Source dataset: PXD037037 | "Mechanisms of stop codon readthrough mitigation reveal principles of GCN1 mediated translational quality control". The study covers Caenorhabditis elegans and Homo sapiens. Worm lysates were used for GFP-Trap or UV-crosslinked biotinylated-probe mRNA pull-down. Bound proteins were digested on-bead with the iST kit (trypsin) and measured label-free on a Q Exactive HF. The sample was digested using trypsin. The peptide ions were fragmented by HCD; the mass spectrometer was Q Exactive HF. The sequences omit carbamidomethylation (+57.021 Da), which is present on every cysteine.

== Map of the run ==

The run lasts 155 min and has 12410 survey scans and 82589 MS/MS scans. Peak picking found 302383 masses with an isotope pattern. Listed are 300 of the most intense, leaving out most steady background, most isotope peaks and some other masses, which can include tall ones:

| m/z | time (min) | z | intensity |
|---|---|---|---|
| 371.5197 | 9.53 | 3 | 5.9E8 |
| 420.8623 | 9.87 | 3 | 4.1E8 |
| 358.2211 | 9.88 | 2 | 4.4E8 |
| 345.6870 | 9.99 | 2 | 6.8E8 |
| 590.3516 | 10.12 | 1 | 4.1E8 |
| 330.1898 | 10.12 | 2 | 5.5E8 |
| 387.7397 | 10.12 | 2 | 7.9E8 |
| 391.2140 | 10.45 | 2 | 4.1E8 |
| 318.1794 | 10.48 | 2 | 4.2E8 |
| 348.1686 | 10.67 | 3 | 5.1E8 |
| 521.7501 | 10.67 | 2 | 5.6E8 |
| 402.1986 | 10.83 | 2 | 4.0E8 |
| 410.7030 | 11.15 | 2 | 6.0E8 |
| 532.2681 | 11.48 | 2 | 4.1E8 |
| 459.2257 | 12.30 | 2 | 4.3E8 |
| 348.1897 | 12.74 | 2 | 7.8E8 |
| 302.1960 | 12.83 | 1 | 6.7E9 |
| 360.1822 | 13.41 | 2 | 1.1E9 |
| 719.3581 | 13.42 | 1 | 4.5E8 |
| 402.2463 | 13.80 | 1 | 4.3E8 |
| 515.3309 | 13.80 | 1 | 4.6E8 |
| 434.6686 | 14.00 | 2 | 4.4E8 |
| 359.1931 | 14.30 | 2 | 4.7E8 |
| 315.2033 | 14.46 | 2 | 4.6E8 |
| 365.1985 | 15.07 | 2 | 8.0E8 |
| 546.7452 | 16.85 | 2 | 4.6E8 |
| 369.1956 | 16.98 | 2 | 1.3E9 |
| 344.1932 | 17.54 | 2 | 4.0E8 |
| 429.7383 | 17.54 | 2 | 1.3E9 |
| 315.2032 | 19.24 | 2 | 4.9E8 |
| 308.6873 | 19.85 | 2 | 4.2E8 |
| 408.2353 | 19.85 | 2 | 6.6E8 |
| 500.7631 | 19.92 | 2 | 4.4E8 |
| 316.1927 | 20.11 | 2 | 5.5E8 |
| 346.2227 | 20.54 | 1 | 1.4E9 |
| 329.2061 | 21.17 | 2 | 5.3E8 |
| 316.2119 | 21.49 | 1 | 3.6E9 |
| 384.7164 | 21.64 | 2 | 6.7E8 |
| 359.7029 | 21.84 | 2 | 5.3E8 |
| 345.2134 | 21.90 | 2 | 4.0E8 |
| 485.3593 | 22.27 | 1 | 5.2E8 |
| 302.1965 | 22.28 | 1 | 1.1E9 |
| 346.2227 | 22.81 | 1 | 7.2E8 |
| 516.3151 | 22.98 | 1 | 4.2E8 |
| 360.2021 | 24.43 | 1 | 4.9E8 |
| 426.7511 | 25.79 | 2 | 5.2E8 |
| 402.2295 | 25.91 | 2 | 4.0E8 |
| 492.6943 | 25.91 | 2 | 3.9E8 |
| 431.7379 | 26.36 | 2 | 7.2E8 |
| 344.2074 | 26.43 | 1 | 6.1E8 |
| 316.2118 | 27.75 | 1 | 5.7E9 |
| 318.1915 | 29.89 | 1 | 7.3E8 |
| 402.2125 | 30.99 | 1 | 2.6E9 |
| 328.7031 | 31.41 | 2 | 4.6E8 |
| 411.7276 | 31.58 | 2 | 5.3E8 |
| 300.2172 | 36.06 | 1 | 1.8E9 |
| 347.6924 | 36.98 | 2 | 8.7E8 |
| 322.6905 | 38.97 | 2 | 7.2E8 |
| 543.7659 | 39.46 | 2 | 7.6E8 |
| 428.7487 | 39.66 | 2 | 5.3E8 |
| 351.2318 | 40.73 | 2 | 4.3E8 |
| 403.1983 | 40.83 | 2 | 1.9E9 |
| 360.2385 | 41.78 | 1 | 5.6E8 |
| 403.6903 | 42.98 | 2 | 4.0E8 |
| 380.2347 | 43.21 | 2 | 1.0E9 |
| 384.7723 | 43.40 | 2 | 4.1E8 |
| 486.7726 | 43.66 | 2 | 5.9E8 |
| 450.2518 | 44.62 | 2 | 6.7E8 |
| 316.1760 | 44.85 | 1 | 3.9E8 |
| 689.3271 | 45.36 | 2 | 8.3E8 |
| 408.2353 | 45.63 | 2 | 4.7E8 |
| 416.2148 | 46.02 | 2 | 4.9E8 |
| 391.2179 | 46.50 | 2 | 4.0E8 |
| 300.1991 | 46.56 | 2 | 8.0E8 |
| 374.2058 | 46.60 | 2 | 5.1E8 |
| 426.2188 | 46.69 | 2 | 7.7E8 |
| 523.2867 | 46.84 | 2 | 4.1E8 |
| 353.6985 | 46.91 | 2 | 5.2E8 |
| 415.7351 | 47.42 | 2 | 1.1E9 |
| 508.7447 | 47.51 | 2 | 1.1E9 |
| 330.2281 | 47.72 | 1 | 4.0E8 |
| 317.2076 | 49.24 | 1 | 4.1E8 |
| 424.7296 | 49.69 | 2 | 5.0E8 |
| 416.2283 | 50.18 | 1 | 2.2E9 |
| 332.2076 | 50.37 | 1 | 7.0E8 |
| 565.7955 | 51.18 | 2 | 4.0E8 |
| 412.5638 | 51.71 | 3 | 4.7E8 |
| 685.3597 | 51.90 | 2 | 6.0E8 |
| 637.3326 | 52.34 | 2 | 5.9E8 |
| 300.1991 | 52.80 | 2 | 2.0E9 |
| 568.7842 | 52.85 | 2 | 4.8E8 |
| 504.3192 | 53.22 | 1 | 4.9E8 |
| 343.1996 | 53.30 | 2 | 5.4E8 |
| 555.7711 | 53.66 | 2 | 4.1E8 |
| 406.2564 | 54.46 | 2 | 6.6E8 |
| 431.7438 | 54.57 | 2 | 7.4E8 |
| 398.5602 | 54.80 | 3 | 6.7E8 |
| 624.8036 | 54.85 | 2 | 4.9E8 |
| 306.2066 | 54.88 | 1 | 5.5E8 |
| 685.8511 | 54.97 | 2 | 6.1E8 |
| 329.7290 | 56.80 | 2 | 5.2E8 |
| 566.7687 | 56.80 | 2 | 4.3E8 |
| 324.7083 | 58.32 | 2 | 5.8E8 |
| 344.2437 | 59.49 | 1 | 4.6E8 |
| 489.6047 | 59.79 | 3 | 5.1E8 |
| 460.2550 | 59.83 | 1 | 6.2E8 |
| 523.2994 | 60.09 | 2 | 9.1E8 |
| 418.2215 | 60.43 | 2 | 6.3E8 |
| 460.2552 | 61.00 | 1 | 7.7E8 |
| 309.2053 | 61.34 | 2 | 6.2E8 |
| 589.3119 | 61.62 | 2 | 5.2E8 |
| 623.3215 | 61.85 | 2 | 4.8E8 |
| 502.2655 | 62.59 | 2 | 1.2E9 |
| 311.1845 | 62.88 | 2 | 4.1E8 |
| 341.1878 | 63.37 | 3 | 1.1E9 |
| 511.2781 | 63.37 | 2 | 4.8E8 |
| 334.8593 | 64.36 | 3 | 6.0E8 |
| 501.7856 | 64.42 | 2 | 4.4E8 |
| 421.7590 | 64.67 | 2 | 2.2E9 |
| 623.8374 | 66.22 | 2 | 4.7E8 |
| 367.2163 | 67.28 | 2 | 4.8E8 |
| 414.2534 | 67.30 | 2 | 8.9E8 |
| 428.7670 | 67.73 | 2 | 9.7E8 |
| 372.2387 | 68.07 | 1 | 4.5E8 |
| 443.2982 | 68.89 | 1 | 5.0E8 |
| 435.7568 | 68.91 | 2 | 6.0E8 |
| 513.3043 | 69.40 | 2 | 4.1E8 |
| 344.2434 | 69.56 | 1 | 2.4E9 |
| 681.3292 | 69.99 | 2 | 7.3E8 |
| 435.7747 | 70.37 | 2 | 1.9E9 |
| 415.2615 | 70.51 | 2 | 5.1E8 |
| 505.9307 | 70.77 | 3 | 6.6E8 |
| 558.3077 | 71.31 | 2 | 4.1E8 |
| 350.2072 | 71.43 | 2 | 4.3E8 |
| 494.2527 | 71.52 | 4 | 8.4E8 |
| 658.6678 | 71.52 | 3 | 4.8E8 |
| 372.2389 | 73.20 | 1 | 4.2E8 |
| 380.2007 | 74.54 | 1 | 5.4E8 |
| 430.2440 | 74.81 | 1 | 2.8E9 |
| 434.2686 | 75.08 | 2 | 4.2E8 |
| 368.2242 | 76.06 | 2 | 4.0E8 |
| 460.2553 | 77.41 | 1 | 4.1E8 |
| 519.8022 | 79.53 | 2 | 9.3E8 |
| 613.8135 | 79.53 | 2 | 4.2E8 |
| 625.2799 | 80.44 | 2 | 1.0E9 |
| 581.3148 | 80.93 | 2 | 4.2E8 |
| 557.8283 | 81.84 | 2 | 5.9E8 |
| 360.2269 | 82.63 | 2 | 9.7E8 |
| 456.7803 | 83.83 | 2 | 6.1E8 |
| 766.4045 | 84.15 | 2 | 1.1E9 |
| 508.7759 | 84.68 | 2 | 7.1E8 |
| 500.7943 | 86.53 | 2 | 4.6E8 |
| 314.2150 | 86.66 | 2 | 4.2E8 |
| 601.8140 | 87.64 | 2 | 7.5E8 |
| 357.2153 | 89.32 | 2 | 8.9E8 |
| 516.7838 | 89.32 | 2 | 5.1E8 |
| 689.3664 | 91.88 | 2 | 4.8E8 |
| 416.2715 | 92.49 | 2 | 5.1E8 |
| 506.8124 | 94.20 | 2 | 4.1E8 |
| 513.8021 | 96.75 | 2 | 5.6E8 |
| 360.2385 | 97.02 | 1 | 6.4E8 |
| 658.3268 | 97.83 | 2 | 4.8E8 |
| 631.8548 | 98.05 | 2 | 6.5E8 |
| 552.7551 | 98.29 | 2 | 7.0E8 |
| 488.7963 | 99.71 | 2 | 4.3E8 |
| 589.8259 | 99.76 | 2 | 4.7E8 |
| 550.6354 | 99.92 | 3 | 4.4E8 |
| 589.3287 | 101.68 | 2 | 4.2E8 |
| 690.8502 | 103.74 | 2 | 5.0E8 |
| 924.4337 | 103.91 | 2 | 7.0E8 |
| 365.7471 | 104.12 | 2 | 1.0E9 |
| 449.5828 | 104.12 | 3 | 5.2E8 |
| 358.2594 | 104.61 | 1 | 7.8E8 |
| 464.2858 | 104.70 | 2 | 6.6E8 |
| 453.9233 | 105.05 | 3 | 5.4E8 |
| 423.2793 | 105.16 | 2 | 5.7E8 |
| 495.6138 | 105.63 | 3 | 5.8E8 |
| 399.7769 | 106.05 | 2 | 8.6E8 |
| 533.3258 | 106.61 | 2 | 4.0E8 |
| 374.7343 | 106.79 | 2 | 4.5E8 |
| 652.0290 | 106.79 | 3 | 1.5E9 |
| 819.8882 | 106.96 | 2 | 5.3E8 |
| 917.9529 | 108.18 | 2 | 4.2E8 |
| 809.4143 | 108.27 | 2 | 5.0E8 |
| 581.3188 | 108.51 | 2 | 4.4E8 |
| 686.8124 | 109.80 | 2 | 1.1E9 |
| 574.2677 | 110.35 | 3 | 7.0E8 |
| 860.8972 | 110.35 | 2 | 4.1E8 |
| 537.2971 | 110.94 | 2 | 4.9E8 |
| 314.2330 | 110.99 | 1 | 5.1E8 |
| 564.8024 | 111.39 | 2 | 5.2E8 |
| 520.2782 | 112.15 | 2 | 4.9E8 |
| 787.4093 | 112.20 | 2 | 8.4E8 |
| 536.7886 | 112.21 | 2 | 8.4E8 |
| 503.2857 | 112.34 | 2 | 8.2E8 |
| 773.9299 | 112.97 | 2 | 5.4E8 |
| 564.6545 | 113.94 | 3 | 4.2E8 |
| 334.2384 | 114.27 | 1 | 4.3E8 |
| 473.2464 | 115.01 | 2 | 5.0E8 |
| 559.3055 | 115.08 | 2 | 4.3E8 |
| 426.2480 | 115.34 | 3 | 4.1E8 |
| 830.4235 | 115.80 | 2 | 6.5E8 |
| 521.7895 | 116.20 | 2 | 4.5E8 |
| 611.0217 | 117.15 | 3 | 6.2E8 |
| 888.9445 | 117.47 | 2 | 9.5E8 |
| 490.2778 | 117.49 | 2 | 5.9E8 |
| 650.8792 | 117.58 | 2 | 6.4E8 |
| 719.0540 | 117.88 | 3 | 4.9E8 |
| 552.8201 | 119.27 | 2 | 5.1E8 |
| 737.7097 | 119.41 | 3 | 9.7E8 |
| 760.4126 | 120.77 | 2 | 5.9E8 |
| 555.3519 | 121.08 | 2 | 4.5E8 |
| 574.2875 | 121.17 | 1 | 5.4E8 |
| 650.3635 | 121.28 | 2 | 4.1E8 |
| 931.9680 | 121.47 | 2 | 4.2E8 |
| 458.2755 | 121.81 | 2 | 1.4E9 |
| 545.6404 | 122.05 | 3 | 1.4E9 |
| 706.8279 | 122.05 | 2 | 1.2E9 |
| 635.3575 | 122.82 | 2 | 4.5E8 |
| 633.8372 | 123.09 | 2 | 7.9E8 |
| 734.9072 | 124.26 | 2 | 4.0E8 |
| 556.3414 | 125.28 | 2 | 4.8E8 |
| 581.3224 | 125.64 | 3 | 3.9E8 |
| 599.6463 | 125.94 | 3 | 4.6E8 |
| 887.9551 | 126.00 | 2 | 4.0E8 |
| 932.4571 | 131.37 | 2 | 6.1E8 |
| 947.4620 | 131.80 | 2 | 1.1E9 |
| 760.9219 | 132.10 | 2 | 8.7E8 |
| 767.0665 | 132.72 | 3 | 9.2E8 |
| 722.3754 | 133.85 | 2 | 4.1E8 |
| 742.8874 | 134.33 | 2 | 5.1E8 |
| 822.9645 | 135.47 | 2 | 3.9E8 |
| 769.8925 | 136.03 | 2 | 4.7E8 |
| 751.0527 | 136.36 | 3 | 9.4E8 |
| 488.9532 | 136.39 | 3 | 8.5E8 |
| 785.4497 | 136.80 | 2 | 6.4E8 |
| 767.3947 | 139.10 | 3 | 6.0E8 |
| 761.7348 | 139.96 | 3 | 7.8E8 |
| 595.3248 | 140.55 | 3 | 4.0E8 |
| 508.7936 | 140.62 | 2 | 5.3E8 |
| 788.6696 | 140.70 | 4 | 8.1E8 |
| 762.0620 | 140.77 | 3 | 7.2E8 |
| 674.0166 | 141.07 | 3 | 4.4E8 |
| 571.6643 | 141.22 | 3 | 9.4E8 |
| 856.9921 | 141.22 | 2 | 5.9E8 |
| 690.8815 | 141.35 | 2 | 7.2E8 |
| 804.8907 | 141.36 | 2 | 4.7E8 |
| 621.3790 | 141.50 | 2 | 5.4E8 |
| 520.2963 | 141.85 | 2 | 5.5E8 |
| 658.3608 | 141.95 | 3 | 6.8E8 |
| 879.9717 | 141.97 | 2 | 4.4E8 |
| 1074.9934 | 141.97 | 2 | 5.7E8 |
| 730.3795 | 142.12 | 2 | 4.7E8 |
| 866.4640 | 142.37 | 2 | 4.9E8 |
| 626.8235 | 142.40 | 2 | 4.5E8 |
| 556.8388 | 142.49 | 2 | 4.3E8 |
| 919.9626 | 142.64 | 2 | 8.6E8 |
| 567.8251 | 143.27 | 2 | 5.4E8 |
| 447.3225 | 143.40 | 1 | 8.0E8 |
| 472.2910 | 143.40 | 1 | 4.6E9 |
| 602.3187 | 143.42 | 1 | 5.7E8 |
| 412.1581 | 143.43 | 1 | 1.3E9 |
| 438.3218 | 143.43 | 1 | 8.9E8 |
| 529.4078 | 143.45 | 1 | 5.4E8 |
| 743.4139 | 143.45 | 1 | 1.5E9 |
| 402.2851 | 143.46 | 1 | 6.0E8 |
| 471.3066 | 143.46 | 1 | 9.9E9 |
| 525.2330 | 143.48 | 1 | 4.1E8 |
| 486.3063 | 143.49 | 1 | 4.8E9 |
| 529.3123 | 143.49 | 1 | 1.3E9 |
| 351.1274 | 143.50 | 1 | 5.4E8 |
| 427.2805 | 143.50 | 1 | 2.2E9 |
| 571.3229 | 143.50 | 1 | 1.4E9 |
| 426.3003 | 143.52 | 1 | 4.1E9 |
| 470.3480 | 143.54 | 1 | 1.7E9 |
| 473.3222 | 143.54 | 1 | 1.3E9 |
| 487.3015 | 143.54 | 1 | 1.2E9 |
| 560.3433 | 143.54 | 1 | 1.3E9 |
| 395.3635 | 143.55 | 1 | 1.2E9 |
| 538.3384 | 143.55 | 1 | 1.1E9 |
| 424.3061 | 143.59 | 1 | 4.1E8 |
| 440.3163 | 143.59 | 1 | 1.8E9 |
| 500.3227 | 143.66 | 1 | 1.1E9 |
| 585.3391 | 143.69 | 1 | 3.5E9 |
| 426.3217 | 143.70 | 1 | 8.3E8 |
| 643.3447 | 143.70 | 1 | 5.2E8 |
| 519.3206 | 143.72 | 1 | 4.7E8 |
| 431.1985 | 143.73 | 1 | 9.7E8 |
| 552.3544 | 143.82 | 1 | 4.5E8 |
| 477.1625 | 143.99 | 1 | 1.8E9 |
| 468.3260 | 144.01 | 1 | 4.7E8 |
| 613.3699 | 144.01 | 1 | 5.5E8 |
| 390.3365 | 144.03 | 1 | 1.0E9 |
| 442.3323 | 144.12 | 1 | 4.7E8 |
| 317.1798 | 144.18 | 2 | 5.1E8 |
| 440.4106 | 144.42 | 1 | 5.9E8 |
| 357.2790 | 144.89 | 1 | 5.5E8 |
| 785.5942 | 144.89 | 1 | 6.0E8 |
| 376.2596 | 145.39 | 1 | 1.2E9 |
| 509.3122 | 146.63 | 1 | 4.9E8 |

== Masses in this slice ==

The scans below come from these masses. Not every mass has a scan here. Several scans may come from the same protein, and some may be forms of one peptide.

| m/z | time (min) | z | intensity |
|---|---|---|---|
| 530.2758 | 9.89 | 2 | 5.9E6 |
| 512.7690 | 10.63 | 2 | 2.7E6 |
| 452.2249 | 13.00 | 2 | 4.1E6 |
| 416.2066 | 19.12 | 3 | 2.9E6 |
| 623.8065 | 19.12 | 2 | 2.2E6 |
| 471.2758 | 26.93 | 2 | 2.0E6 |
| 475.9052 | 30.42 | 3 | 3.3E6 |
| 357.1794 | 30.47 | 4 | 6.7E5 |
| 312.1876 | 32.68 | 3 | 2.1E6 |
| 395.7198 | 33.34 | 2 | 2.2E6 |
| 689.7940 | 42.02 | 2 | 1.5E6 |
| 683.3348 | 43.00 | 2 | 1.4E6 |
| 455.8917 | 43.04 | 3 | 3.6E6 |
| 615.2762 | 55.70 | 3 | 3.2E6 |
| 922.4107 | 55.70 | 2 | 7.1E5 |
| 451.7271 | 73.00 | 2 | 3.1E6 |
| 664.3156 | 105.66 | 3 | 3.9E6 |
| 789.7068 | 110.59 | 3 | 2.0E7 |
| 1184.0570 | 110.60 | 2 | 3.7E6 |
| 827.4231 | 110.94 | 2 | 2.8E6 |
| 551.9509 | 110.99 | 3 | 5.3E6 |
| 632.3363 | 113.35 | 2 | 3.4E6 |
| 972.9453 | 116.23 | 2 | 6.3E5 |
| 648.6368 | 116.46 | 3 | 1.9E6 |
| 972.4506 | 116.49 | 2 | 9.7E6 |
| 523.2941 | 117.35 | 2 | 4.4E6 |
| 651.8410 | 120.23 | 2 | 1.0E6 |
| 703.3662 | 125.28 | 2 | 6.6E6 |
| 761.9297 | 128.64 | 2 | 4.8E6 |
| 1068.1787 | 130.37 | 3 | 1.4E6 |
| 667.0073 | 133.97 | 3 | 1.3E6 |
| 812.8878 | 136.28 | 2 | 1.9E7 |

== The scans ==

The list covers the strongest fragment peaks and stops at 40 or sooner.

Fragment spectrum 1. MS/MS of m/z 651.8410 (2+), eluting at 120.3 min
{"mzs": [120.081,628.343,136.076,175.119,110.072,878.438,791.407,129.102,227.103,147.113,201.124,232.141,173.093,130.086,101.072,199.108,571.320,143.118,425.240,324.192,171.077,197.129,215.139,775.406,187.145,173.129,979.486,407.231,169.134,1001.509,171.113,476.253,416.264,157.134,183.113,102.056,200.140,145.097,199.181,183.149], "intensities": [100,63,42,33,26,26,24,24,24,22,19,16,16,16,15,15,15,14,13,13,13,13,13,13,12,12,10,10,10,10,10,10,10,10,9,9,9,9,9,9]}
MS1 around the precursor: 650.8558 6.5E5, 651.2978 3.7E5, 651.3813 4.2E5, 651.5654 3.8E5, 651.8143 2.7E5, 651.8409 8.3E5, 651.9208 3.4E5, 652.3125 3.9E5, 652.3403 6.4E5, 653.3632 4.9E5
Candidate: (pyro)-QVLTSYGPIEGR
Certainty: secure
Protein: Carboxylesterase type B domain-containing protein (cest-25, Q9BL43)
Identified fragments:
- 101.07: Imm-Q
- 102.06: Imm-E
- 136.08: Imm-Y
- 175.12: y1
- 183.11: a2
- 232.14: y2
- 324.19: b3
- 407.23: b4-H2O
- 425.24: b4
- 571.32: y5
- 628.34: y6
- 791.41: y7
- 878.44: y8
- 979.49: y9

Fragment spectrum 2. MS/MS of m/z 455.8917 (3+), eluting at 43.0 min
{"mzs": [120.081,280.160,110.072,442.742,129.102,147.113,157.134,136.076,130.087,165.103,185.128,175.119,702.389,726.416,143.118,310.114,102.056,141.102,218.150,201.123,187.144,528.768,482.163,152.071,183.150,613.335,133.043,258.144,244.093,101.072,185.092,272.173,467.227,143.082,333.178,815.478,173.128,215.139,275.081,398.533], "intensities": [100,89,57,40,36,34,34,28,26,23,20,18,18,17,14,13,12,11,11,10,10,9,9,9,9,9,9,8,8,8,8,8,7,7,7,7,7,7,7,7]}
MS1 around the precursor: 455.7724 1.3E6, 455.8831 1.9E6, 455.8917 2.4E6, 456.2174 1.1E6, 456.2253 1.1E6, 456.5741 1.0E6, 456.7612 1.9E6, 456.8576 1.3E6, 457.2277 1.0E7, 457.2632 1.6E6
Candidate: FCNEIGNRVEK
Certainty: probable
Protein: TPR_REGION domain-containing protein (rmd-2, Q8MQB5)
Identified fragments:
- 102.06: Imm-E
- 120.08: Imm-F
- 129.10: y1-H2O
- 130.09: y1-NH3
- 133.04: Imm-C(cam)
- 147.11: y1
- 258.14: y2-H2O
- 702.39: y6
- 815.48: y7

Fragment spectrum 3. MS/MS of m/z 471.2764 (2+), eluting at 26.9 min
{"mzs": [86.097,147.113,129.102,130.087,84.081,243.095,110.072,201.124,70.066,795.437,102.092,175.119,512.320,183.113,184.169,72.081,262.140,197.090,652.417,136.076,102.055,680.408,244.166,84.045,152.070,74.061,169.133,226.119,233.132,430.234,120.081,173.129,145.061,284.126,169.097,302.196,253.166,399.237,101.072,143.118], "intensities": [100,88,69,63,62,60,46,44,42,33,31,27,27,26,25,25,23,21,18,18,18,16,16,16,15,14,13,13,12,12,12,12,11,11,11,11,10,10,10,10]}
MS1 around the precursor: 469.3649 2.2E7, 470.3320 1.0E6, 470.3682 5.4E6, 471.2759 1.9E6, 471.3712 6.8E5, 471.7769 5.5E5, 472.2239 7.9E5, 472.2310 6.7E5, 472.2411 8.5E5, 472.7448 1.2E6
Candidate: LRELPADK
Certainty: favoured
Protein: Carboxylesterase type B domain-containing protein (cest-25, Q9BL43), if the peptide is right
Identified fragments:
- 70.07: Imm-P
- 84.05: Imm-E-H2O
- 84.08: Imm-K-NH3
- 86.10: Imm-L/I
- 102.06: Imm-E
- 129.10: y1-H2O
- 130.09: y1-NH3
- 147.11: y1
- 253.17: b2-NH3
- 262.14: y2
- 284.13: PAD internal
- 399.24: b3
- 430.23: y4
- 512.32: b4
- 652.42: a6
- 680.41: b6
- 795.44: b7

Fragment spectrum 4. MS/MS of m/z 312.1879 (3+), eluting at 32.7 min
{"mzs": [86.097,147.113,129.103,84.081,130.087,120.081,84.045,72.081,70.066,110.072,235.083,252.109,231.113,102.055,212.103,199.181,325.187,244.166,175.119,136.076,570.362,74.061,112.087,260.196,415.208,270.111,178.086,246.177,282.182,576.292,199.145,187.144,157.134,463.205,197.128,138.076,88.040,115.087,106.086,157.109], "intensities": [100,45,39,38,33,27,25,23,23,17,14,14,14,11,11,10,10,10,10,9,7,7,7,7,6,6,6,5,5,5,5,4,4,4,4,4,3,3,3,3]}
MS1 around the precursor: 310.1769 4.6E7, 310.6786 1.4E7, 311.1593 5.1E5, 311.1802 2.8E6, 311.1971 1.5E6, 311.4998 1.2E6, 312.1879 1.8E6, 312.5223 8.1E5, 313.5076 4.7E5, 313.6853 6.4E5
Candidate: LNHPNIVK
Certainty: probable
Protein: Glycogen synthase kinase-3 (gsk-3, Q9U2Q9) (or a close relative)
Identified fragments:
- 70.07: Imm-P
- 72.08: Imm-V
- 74.06: y1++
- 84.08: Imm-K-NH3
- 86.10: Imm-L/I
- 110.07: Imm-H
- 129.10: y1-H2O
- 130.09: y1-NH3
- 147.11: y1
- 212.10: PN internal
- 246.18: y2
- 252.11: NH internal
- 325.19: PNI internal
- 463.21: NHPN internal
- 570.36: y5
- 576.29: b5

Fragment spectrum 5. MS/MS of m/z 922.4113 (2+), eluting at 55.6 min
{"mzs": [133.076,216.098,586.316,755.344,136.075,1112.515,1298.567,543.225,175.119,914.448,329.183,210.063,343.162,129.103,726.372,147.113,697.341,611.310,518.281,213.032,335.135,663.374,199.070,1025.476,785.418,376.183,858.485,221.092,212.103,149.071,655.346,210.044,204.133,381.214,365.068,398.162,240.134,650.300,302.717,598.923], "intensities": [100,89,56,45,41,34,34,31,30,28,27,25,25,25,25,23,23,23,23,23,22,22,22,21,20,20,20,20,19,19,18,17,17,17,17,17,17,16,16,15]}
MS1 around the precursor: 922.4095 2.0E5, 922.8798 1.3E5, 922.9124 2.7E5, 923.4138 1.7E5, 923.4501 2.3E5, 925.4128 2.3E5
Candidate: YGNPNGEGDDVAHLEEK
Certainty: secure
Protein: Carboxylesterase type B domain-containing protein (cest-25, Q9BL43)
Identified fragments:
- 129.10: y1-H2O
- 136.08: Imm-Y
- 147.11: y1
- 221.09: b2
- 335.14: b3
- 518.28: y4
- 655.35: y5
- 726.37: y6
- 755.34: y14++
- 1112.52: y10

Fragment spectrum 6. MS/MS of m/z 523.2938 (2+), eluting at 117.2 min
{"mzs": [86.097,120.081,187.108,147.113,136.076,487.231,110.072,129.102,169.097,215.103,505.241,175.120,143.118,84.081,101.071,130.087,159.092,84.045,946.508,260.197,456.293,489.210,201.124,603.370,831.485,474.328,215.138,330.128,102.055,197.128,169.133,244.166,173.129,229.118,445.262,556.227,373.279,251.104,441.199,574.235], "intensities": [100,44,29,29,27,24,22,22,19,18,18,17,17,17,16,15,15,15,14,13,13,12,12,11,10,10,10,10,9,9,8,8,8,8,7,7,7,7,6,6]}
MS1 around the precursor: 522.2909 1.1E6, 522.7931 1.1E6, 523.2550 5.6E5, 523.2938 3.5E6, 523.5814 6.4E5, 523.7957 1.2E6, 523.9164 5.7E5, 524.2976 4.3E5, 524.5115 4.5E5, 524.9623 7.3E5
Candidate: VDDLETLLK
Certainty: secure
Protein: TPR_REGION domain-containing protein (rmd-2, Q8MQB5)
Identified fragments:
- 84.05: Imm-E-H2O
- 84.08: Imm-K-NH3
- 86.10: Imm-L/I
- 102.06: Imm-E
- 129.10: y1-H2O
- 130.09: y1-NH3
- 147.11: y1
- 187.11: a2
- 215.10: b2
- 260.20: y2
- 330.13: b3
- 373.28: y3
- 474.33: y4
- 603.37: y5
- 831.49: y7
- 946.51: y8

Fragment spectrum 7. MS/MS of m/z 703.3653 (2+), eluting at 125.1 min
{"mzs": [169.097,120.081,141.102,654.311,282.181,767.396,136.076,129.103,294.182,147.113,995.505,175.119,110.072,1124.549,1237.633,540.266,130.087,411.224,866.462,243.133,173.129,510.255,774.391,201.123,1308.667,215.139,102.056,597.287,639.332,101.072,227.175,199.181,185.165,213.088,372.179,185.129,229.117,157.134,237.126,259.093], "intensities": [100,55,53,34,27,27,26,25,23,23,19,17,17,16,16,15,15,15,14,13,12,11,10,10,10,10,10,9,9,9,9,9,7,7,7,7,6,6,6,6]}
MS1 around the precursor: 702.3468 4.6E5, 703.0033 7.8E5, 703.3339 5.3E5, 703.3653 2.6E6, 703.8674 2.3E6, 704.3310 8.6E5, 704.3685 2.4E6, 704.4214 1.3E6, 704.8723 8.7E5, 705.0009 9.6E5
Candidate: PALEEVLGSSEFK
Certainty: secure
Protein: E3 UFM1-protein ligase 1 homolog (ufl-1, Q17750)
Identified fragments:
- 102.06: Imm-E
- 120.08: Imm-F
- 129.10: y1-H2O
- 130.09: y1-NH3
- 141.10: a2
- 147.11: y1
- 157.13: AL-CO internal
- 169.10: b2
- 185.13: AL internal
- 201.12: EV-CO internal
- 215.14: LE-CO internal
- 229.12: EV internal
- 243.13: LE internal
- 259.09: EE internal
- 282.18: b3
- 294.18: y2
- 372.18: LEE internal
- 411.22: b4
- 510.26: y4
- 540.27: b5
- 597.29: y5
- 639.33: b6
- 654.31: y6
- 767.40: y7
- 866.46: y8
- 995.51: y9
- 1124.55: y10
- 1237.63: y11
- 1308.67: y12

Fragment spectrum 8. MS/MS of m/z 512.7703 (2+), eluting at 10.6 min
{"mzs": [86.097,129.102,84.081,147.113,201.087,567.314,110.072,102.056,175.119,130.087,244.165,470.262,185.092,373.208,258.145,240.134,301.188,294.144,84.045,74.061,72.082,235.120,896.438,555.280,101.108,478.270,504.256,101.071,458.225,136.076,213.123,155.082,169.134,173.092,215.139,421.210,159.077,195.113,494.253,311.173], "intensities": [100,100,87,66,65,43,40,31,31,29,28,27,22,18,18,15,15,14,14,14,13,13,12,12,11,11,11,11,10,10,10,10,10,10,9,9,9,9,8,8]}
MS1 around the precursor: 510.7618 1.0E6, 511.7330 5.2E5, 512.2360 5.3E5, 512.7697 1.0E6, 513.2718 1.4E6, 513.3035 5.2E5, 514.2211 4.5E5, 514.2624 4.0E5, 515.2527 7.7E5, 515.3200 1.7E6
Candidate: KEEAPPPEK
Certainty: secure
Protein: Uncharacterized protein (CELE_R02D5.7, O62323)
Identified fragments:
- 84.05: Imm-E-H2O
- 84.08: Imm-K-NH3
- 101.11: a1
- 102.06: Imm-E
- 129.10: y1-H2O
- 130.09: y1-NH3
- 147.11: y1
- 240.13: b2-H2O
- 258.15: b2
- 373.21: y3
- 421.21: PPPE internal
- 458.23: b4
- 470.26: y4
- 504.26: prec-NH3++
- 555.28: b5
- 567.31: y5
- 896.44: y8

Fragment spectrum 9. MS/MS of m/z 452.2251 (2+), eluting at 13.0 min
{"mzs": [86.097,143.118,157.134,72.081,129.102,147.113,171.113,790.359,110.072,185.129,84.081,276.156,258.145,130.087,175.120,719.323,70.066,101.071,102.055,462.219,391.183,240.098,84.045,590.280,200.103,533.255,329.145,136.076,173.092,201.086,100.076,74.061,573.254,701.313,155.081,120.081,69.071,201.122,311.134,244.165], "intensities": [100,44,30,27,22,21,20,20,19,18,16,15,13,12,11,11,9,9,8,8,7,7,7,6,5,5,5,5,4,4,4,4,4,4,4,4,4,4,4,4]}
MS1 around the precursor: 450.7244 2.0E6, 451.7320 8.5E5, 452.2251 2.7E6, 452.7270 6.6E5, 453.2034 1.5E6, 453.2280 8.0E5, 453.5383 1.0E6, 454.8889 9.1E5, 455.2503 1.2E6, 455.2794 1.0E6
Candidate: IAEQADEK
Certainty: secure
Protein: Uncharacterized protein (CELE_R02D5.7, O62323)
Identified fragments:
- 84.05: Imm-E-H2O
- 84.08: Imm-K-NH3
- 86.10: Imm-L/I
- 101.07: Imm-Q
- 102.06: Imm-E
- 129.10: y1-H2O
- 130.09: y1-NH3
- 147.11: y1
- 157.13: a2
- 173.09: AE-CO internal
- 185.13: b2
- 200.10: QA internal
- 201.09: AE internal
- 258.15: y2-H2O
- 276.16: y2
- 311.13: AEQ-H2O internal
- 329.15: AEQ internal
- 391.18: y3
- 462.22: y4
- 573.25: y5-NH3
- 590.28: y5
- 701.31: y6-H2O
- 719.32: y6
- 790.36: y7

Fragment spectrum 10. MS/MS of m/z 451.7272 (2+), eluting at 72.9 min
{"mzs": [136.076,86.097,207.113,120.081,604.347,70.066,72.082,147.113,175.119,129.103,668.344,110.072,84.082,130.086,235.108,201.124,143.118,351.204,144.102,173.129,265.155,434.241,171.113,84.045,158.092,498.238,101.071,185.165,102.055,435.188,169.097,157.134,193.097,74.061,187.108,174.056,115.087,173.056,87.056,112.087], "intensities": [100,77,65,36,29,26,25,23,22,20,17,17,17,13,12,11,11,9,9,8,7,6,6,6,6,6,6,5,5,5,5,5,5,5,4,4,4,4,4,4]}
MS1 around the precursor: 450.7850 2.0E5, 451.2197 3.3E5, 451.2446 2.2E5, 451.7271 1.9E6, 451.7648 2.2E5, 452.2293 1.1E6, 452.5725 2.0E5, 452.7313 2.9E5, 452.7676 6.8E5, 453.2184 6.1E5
Candidate: AYGIM(ox)GFK
Certainty: probable
Protein: Carboxylesterase type B domain-containing protein (cest-25, Q9BL43)
Identified fragments:
- 84.08: Imm-K-NH3
- 86.10: Imm-L/I
- 120.08: Imm-F
- 129.10: y1-H2O
- 130.09: y1-NH3
- 136.08: Imm-Y
- 143.12: GI-CO internal
- 147.11: y1
- 171.11: GI internal
- 207.11: a2
- 235.11: b2
- 351.20: y3
- 434.24: y4-CH4SO
- 498.24: y4
- 604.35: y6-CH4SO
- 668.34: y6

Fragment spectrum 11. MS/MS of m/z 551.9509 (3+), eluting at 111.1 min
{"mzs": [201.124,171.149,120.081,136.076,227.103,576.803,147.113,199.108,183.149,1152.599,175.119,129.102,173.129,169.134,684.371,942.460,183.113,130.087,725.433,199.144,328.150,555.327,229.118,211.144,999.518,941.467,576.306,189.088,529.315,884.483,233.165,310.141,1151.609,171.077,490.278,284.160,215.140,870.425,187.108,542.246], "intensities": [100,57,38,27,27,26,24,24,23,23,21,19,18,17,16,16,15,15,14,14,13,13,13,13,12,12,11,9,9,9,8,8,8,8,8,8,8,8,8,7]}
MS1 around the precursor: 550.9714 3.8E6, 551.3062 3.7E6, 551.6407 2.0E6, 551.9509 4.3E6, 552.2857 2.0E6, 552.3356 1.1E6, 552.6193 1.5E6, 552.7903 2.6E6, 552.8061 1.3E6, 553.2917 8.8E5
Candidate: DLPETVDSLEGHTLK
Certainty: probable
Protein: Protein containing ALS2cr12 (ALS2CR12) signature (pals-6, O45258)
Identified fragments:
- 129.10: y1-H2O
- 130.09: y1-NH3
- 147.11: y1
- 201.12: a2
- 229.12: b2
- 310.14: PET-H2O internal
- 328.15: PET internal
- 542.25: PETVD internal
- 555.33: y5
- 684.37: y6
- 884.48: y8
- 999.52: y9

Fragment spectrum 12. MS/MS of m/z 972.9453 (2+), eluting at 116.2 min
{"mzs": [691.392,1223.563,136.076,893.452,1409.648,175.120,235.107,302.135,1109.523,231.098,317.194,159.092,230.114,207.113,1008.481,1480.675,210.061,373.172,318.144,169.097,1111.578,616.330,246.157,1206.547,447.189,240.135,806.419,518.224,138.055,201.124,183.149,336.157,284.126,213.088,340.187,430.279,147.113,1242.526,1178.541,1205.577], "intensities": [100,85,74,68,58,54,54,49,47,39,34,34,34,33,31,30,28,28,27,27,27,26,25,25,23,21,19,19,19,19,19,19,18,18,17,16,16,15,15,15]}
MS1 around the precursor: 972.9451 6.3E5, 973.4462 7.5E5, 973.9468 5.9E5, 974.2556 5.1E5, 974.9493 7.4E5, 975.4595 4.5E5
Candidate: YATEAWNTDSN(deam)NFLAAR
Certainty: secure
Protein: TPR_REGION domain-containing protein (rmd-2, Q8MQB5)
Identified fragments:
- 136.08: Imm-Y
- 159.09: Imm-W
- 175.12: y1
- 207.11: a2
- 213.09: TE-H2O internal
- 231.10: TE internal
- 235.11: b2
- 246.16: y2
- 284.13: ATE-H2O internal
- 302.14: ATE internal
- 317.19: y3
- 318.14: b3-H2O
- 336.16: b3
- 373.17: ATEA internal
- 430.28: y4
- 447.19: b4-H2O
- 518.22: b5-H2O
- 691.39: y6
- 806.42: y7
- 893.45: y8
- 1008.48: y9
- 1109.52: y10
- 1206.55: y11-NH3
- 1223.56: y11
- 1409.65: y12
- 1480.68: y13

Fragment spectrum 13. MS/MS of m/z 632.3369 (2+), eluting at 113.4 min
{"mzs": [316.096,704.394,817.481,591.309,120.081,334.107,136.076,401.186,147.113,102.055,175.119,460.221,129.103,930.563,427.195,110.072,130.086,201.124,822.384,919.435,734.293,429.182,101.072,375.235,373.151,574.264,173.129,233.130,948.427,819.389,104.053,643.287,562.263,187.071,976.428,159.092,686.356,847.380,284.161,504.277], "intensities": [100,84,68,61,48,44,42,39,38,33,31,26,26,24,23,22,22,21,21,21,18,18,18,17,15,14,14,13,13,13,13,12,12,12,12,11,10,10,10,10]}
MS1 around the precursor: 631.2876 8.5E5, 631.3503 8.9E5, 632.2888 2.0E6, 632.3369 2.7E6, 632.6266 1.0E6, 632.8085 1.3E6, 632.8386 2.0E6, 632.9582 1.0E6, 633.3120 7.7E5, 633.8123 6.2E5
Candidate: EGM(ox)ILLSELSR
Certainty: secure
Protein: Eukaryotic translation initiation factor 2 subunit 1 (eif-2alpha, Q9BKU3)
Identified fragments:
- 102.06: a1
- 104.05: Imm-M
- 173.13: LS-CO internal
- 175.12: y1
- 187.07: b2
- 201.12: LS internal
- 316.10: b3-H2O
- 334.11: b3
- 375.24: y3
- 429.18: b4-H2O
- 504.28: y4
- 591.31: y5
- 704.39: y6
- 817.48: y7
- 930.56: y8

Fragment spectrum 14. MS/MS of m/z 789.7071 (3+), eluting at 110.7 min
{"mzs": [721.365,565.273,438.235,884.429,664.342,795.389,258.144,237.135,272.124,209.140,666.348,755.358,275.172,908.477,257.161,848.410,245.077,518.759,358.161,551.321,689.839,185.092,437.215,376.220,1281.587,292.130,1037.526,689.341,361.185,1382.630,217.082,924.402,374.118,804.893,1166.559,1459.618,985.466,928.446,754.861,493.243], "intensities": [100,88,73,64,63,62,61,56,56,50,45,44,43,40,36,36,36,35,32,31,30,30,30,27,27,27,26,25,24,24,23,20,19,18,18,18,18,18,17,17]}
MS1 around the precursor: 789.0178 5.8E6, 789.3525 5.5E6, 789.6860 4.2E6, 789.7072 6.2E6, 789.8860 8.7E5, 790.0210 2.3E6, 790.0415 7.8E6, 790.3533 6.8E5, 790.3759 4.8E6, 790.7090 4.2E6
Candidate: HVAEQVGYTTDEELEDLYQK
Certainty: secure
Protein: Eukaryotic translation initiation factor 2 subunit 1 (eif-2alpha, Q9BKU3)
Identified fragments:
- 209.14: a2
- 217.08: TD internal
- 237.14: b2
- 245.08: DE internal
- 257.16: y2-H2O
- 258.14: y2-NH3
- 275.17: y2
- 292.13: YQ internal
- 358.16: LED internal
- 361.19: b7++
- 374.12: DEE internal
- 437.22: b4
- 438.24: y3
- 493.24: b9++
- 551.32: y4
- 565.27: b5
- 664.34: b6
- 666.35: y5
- 721.37: b7
- 795.39: y6
- 884.43: b8
- 908.48: y7
- 985.47: b9
- 1037.53: y8
- 1166.56: y9
- 1281.59: y10
- 1382.63: y11

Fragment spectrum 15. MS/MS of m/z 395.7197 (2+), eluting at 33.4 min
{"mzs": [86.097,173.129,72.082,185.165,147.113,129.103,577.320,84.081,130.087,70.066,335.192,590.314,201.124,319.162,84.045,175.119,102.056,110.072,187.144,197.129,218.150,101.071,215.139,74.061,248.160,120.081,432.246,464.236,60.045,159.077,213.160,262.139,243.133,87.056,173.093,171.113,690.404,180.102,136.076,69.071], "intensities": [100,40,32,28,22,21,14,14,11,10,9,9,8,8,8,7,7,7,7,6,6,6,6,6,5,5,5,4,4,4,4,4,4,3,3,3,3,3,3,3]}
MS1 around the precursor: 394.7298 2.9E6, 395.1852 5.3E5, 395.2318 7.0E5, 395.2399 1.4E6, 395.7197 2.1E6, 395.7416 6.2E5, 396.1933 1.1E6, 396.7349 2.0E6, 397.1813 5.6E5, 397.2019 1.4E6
Candidate: SLSAIGDK
Certainty: probable
Protein: E3 UFM1-protein ligase 1 homolog (ufl-1, Q17750)
Identified fragments:
- 60.05: a1
- 84.08: Imm-K-NH3
- 86.10: Imm-L/I
- 129.10: y1-H2O
- 130.09: y1-NH3
- 147.11: y1
- 159.08: SA internal
- 171.11: IG internal
- 173.13: a2
- 201.12: b2
- 262.14: y2
- 319.16: y3
- 432.25: y4
- 590.31: y6

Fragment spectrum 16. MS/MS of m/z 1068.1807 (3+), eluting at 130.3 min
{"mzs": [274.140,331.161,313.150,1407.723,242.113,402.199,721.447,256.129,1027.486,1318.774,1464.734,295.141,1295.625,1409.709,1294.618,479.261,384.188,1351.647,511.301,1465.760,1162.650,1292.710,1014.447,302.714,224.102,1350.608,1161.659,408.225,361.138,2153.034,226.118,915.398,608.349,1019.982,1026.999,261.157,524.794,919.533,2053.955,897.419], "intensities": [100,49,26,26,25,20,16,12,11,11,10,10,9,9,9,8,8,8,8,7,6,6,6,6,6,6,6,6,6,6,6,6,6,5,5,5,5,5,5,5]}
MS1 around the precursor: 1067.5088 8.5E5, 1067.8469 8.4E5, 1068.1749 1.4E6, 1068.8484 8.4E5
Candidate: LPSGRPLPTLEMDGPM(ox)GTGEVSTTSGDVAGPSA with an M+2 precursor
Certainty: favoured
Also possible: LPSGRPLPTLEMDGP(ox)MGTGEVSTTSGDVAGPSA with an M+2 precursor, outside chance
Localization is not certain.
Protein: Glycogen synthase kinase-3 (gsk-3, Q9U2Q9)
Identified fragments (top candidate):
- 224.10: PSG-H2O internal
- 226.12: AGP internal
- 242.11: PSG internal
- 256.13: y3-H2O
- 274.14: y3
- 313.15: y4-H2O
- 331.16: y4
- 361.14: TSGD internal
- 384.19: y5-H2O
- 402.20: y5
- 511.30: b5
- 608.35: b6
- 721.45: b7
- 919.53: b9
- 1027.00: b20++
- 1161.66: b11
- 1292.71: b12
- 1350.61: b27++
- 1407.72: b13
- 1464.73: b14

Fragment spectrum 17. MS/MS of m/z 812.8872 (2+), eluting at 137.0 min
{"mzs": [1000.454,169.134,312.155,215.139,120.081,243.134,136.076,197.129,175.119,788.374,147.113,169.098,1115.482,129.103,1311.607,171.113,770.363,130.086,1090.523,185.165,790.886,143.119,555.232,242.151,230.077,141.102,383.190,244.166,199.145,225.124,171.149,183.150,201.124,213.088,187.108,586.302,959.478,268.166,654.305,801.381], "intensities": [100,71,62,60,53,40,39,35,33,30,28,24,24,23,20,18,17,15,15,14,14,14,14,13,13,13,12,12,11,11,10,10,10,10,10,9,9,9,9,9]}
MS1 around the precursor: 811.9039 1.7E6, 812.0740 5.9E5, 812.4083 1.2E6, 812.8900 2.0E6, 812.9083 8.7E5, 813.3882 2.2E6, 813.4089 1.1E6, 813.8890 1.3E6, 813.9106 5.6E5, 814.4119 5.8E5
Candidate: not identified

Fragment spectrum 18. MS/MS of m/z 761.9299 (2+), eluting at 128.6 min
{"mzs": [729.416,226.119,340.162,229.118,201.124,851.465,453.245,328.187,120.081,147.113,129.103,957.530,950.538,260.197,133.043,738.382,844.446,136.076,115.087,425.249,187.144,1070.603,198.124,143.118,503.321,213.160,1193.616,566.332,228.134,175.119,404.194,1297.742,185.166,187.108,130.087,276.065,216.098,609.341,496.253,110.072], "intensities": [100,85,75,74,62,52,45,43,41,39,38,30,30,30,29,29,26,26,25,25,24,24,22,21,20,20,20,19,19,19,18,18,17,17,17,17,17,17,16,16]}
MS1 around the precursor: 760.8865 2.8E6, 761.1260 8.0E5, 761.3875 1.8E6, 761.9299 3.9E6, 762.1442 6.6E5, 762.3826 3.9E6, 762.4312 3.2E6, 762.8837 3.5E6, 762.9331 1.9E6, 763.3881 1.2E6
Candidate: PQNLLIDPESGVLK
Certainty: secure
Protein: Glycogen synthase kinase-3 (gsk-3, Q9U2Q9)
Identified fragments:
- 129.10: y1-H2O
- 130.09: y1-NH3
- 147.11: y1
- 185.17: VL-CO internal
- 198.12: a2
- 201.12: ID-CO internal
- 213.16: VL internal
- 226.12: b2
- 228.13: NL internal
- 229.12: ID internal
- 260.20: y2
- 340.16: b3
- 425.25: a4
- 453.25: b4
- 503.32: y5
- 566.33: b5
- 729.42: y7
- 844.45: y8
- 957.53: y9
- 1070.60: y10
- 1297.74: y12

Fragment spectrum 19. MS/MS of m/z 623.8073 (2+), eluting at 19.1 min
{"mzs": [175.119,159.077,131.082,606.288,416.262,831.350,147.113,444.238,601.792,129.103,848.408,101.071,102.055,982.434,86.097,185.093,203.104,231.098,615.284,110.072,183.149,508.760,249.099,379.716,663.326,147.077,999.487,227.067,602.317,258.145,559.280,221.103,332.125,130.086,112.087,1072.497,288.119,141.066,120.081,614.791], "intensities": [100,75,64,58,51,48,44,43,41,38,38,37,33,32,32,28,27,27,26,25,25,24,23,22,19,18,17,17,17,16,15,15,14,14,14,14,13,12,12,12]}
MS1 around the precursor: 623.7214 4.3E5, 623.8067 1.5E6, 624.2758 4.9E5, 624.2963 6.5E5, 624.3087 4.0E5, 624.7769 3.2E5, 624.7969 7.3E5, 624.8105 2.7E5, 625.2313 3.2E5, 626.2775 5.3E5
Candidate: TEEERADIQR
Certainty: secure
Protein: Protein containing ALS2cr12 (ALS2CR12) signature (pals-6, O45258)
Identified fragments:
- 86.10: Imm-L/I
- 101.07: Imm-Q
- 102.06: Imm-E
- 112.09: Imm-R-NH3
- 175.12: y1
- 203.10: a2
- 231.10: b2
- 379.72: y6++
- 416.26: y3
- 444.24: y7++
- 508.76: y8++
- 831.35: b7
- 999.49: y8-NH3
- 1072.50: b9

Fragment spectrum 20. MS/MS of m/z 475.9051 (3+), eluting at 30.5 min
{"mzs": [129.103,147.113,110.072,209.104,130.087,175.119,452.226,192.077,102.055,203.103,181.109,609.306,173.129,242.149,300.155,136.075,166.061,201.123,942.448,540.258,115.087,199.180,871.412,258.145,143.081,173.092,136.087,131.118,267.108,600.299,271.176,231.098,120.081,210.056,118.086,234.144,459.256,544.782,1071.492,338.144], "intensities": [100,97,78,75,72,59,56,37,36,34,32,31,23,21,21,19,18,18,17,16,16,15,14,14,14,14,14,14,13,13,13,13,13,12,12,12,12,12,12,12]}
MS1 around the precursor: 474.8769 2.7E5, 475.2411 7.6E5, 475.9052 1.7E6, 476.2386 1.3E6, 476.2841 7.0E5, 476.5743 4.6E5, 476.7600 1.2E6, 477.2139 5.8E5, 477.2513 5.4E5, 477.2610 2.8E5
Candidate: AHEEVDRLEAEK
Certainty: probable
Protein: E3 UFM1-protein ligase 1 homolog (ufl-1, Q17750)
Identified fragments:
- 102.06: Imm-E
- 110.07: Imm-H
- 129.10: y1-H2O
- 130.09: y1-NH3
- 147.11: y1
- 181.11: a2
- 209.10: b2
- 258.15: y2-H2O
- 267.11: HE internal
- 338.14: b3
- 452.23: y11+++
- 540.26: b9++
- 544.78: y9++
- 600.30: y10-H2O++
- 609.31: y10++

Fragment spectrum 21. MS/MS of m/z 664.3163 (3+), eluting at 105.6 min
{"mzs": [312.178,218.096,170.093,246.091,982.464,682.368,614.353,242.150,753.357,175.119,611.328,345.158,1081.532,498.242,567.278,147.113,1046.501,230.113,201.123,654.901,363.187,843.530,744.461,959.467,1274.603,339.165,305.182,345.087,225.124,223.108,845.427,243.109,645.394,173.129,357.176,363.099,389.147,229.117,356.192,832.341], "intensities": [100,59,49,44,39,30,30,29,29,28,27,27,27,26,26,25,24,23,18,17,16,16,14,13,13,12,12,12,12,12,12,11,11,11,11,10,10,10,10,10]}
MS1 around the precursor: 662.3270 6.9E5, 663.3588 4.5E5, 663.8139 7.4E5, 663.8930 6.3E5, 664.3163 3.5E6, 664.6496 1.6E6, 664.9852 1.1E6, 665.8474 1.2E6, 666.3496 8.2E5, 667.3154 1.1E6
Candidate: LQDSCIDLSNYAIADHR
Certainty: secure
Protein: Protein containing ALS2cr12 (ALS2CR12) signature (pals-6, O45258)
Identified fragments:
- 175.12: y1
- 225.12: b2-NH3
- 242.15: b2
- 312.18: y2
- 339.17: b3-H2O
- 345.09: DSC-H2O internal
- 357.18: b3
- 363.10: DSC internal
- 389.15: CID internal
- 498.24: y4
- 611.33: y5
- 682.37: y6
- 832.34: b7
- 845.43: y7
- 959.47: y8
- 1046.50: y9
- 1274.60: y11
Apparently also in the isolation window: QNLQVVVQIASK, 2+, precursor 663.89. Ions: y1 147.11, b2 243.11, y3 305.18, b3 356.19, y6 645.39, y7 744.46, y8 843.53

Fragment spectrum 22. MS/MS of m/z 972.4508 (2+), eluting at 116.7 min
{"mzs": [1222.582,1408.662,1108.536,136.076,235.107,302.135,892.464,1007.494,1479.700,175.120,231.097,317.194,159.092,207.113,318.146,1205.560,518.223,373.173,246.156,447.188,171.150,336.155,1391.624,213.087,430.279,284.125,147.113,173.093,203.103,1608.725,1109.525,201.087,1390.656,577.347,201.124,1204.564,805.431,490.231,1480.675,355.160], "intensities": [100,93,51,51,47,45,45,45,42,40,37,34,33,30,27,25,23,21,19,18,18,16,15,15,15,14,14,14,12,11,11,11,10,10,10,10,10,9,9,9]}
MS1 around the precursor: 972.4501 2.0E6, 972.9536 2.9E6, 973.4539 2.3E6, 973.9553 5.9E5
Compared with scan 12, this peptide measures about 0.99 Da lighter. Recurring here: that scan's b2, b3, y1, y2, y3 and y4. Shifted by that mass: that scan's y7 to 805.43, y8 to 892.46, y9 to 1007.49, y10 to 1108.54, y11 to 1222.58.
Candidate: YATEAWNTDSNNFLAAR
Certainty: secure
Protein: TPR_REGION domain-containing protein (rmd-2, Q8MQB5)
Identified fragments:
- 136.08: Imm-Y
- 159.09: Imm-W
- 173.09: AT internal
- 175.12: y1
- 201.09: EA internal
- 203.10: TE-CO internal
- 207.11: a2
- 213.09: TE-H2O internal
- 231.10: TE internal
- 235.11: b2
- 246.16: y2
- 284.13: ATE-H2O internal
- 302.14: ATE internal
- 317.19: y3
- 318.15: b3-H2O
- 336.16: b3
- 373.17: ATEA internal
- 430.28: y4
- 447.19: b4-H2O
- 518.22: b5-H2O
- 577.35: y5
- 805.43: y7
- 892.46: y8
- 1007.49: y9
- 1108.54: y10
- 1204.56: y11-H2O
- 1205.56: y11-NH3
- 1222.58: y11
- 1390.66: y12-H2O
- 1391.62: y12-NH3
- 1408.66: y12
- 1479.70: y13
- 1608.73: y14

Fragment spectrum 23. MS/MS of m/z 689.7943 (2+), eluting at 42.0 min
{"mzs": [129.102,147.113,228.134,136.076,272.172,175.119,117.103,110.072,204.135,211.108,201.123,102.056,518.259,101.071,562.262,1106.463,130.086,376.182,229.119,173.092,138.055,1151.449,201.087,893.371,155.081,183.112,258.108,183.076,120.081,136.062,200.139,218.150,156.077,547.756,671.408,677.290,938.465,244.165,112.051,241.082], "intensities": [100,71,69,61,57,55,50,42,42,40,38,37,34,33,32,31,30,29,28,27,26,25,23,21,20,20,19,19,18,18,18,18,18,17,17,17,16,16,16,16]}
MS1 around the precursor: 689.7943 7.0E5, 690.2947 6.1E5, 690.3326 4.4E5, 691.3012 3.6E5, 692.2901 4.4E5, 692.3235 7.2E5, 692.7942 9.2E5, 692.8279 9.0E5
Candidate: VQEETDDWGDGK
Certainty: secure
Protein: E3 UFM1-protein ligase 1 homolog (ufl-1, Q17750)
Identified fragments:
- 101.07: Imm-Q
- 102.06: Imm-E
- 129.10: y1-H2O
- 130.09: y1-NH3
- 147.11: y1
- 200.14: a2
- 204.14: y2
- 211.11: b2-NH3
- 228.13: b2
- 376.18: y4
- 562.26: y5
- 677.29: y6
- 893.37: y8
- 1151.45: y10

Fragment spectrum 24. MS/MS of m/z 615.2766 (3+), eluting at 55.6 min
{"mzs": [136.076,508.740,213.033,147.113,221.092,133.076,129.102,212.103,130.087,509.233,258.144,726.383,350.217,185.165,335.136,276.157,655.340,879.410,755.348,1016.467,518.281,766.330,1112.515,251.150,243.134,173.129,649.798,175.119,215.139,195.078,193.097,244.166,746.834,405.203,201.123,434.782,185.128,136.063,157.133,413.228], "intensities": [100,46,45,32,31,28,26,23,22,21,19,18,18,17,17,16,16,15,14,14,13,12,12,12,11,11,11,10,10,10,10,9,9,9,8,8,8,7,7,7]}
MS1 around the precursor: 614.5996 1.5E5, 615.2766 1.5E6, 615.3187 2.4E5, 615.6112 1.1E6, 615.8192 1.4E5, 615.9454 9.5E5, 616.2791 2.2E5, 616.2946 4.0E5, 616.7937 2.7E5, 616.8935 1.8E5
Same neutral mass as scan 5, at another charge and at about the same time. The peaks in common include that scan's b2, b3, y1, y4, y5, y6, y10 and y14++.
Candidate: YGNPNGEGDDVAHLEEK
Certainty: secure
Protein: Carboxylesterase type B domain-containing protein (cest-25, Q9BL43)
Identified fragments:
- 129.10: y1-H2O
- 130.09: y1-NH3
- 136.08: Imm-Y
- 147.11: y1
- 193.10: a2
- 212.10: NP internal
- 215.14: LE-CO internal
- 221.09: b2
- 243.13: LE internal
- 251.15: HL internal
- 258.14: y2-H2O
- 276.16: y2
- 335.14: b3
- 405.20: y3
- 413.23: y7++
- 509.23: HLEE internal
- 518.28: y4
- 649.80: y12++
- 655.34: y5
- 726.38: y6
- 746.83: y14-NH3++
- 755.35: y14++
- 1112.52: y10

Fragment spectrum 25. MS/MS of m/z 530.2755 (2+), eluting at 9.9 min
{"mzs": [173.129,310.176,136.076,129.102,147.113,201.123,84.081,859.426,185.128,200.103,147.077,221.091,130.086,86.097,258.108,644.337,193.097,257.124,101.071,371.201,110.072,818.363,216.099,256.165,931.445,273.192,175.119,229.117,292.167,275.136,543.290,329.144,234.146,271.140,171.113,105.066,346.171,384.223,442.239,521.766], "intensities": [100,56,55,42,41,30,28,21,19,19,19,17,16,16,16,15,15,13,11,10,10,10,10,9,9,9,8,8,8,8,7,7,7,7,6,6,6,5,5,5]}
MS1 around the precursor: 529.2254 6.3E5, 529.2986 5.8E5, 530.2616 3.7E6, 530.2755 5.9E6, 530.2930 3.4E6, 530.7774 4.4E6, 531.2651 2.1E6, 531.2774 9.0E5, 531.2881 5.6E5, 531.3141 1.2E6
Candidate: SLSQTTAHSK
Certainty: secure
Protein: TPR_REGION domain-containing protein (rmd-2, Q8MQB5)
Identified fragments:
- 84.08: Imm-K-NH3
- 86.10: Imm-L/I
- 101.07: Imm-Q
- 110.07: Imm-H
- 129.10: y1-H2O
- 130.09: y1-NH3
- 147.11: y1
- 173.13: a2
- 201.12: b2
- 216.10: SQ internal
- 234.15: y2
- 371.20: y3
- 442.24: y4
- 521.77: prec-NH3++
- 543.29: y5
- 644.34: y6
- 859.43: y8

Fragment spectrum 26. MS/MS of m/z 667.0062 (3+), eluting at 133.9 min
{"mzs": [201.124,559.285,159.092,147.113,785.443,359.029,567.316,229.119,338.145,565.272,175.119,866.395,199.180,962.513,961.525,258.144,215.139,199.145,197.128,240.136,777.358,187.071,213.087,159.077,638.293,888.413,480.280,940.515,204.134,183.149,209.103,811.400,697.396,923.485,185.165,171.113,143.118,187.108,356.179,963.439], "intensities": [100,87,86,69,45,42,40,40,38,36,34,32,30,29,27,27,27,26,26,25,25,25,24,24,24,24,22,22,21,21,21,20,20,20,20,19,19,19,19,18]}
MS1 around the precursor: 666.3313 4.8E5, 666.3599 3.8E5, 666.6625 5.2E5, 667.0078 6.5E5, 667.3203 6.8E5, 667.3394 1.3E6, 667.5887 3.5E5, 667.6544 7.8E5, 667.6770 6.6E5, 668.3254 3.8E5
Candidate: AHEINPDWIENTVYLGK
Certainty: secure
Protein: TPR_REGION domain-containing protein (rmd-2, Q8MQB5)
Identified fragments:
- 147.11: y1
- 159.09: Imm-W
- 187.11: y2-NH3
- 204.13: y2
- 209.10: b2
- 338.15: b3
- 480.28: y4
- 565.27: b5
- 777.36: b7
- 923.49: y8
- 963.44: b8

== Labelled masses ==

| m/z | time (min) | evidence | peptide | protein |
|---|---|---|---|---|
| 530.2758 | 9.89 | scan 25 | SLSQTTAHSK | rmd-2 |
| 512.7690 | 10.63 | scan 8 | KEEAPPPEK | Uncharacterized protein (O62323) |
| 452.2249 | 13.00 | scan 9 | IAEQADEK | Uncharacterized protein (O62323) |
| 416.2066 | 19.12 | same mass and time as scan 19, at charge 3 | TEEERADIQR | pals-6 |
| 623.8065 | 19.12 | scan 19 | TEEERADIQR | pals-6 |
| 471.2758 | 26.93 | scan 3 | LRELPADK (uncertain) | cest-25, if the peptide is right |
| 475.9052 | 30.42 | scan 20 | AHEEVDRLEAEK | ufl-1 |
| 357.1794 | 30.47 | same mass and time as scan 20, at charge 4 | AHEEVDRLEAEK | ufl-1 |
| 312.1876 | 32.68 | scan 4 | LNHPNIVK | gsk-3 (or a close relative) |
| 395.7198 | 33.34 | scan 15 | SLSAIGDK | ufl-1 |
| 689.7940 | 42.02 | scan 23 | VQEETDDWGDGK | ufl-1 |
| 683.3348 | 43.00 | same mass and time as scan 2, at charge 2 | FCNEIGNRVEK | rmd-2 |
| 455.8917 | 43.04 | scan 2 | FCNEIGNRVEK | rmd-2 |
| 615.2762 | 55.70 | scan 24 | YGNPNGEGDDVAHLEEK | cest-25 |
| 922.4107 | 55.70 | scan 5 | YGNPNGEGDDVAHLEEK | cest-25 |
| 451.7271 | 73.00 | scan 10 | AYGIM(ox)GFK | cest-25 |
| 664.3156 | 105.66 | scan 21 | LQDSCIDLSNYAIADHR | pals-6 |
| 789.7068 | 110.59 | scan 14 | HVAEQVGYTTDEELEDLYQK | eif-2alpha |
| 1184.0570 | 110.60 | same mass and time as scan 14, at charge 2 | HVAEQVGYTTDEELEDLYQK | eif-2alpha |
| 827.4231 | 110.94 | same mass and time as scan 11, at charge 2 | DLPETVDSLEGHTLK | pals-6 |
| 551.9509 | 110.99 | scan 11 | DLPETVDSLEGHTLK | pals-6 |
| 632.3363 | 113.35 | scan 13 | EGM(ox)ILLSELSR | eif-2alpha |
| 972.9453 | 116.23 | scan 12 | YATEAWNTDSN(deam)NFLAAR | rmd-2 |
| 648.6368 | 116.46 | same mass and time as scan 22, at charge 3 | YATEAWNTDSNNFLAAR | rmd-2 |
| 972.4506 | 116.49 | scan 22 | YATEAWNTDSNNFLAAR | rmd-2 |
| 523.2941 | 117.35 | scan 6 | VDDLETLLK | rmd-2 |
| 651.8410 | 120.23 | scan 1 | (pyro)-QVLTSYGPIEGR | cest-25 |
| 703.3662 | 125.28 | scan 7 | PALEEVLGSSEFK | ufl-1 |
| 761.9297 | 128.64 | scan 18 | PQNLLIDPESGVLK | gsk-3 |
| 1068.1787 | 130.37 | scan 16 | LPSGRPLPTLEMDGPM(ox)GTGEVSTTSGDVAGPSA with an M+2 precursor (site uncertain) | gsk-3 |
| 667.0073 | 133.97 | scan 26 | AHEINPDWIENTVYLGK | rmd-2 |
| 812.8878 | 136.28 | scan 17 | not assigned | - |

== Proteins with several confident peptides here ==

- Scans 1, 5, 10 and 24: 3 peptides of Carboxylesterase type B domain-containing protein (cest-25, Q9BL43). These scans cover residues 18-29, 434-441 and 488-504 of its 550 residues. Scan 3 may belong here too.
- Scans 2, 6, 12, 22, 25 and 26: 5 peptides of TPR_REGION domain-containing protein (rmd-2, Q8MQB5). These scans cover residues 56-64, 143-152, 195-205, 218-234 and 320-336 of its 378 residues.
- Scans 4, 16 and 18: 3 peptides of Glycogen synthase kinase-3 (gsk-3, Q9U2Q9). These scans cover residues 84-91, 164-177 and 330-362 of its 362 residues. 1 of the peptides could also come from a close relative.
- Scans 7, 15, 20 and 23: 4 peptides of E3 UFM1-protein ligase 1 homolog (ufl-1, Q17750). These scans cover residues 279-291, 383-394, 406-417 and 508-515 of its 735 residues.
- Scans 8 and 9: 2 peptides of Uncharacterized protein (CELE_R02D5.7, O62323). These scans cover residues 83-91 and 141-148 of its 149 residues.
- Scans 11, 19 and 21: 3 peptides of Protein containing ALS2cr12 (ALS2CR12) signature (pals-6, O45258). These scans cover residues 60-69, 250-264 and 295-311 of its 409 residues.
- Scans 13 and 14: 2 peptides of Eukaryotic translation initiation factor 2 subunit 1 (eif-2alpha, Q9BKU3). These scans cover residues 40-50 and 111-130 of its 342 residues.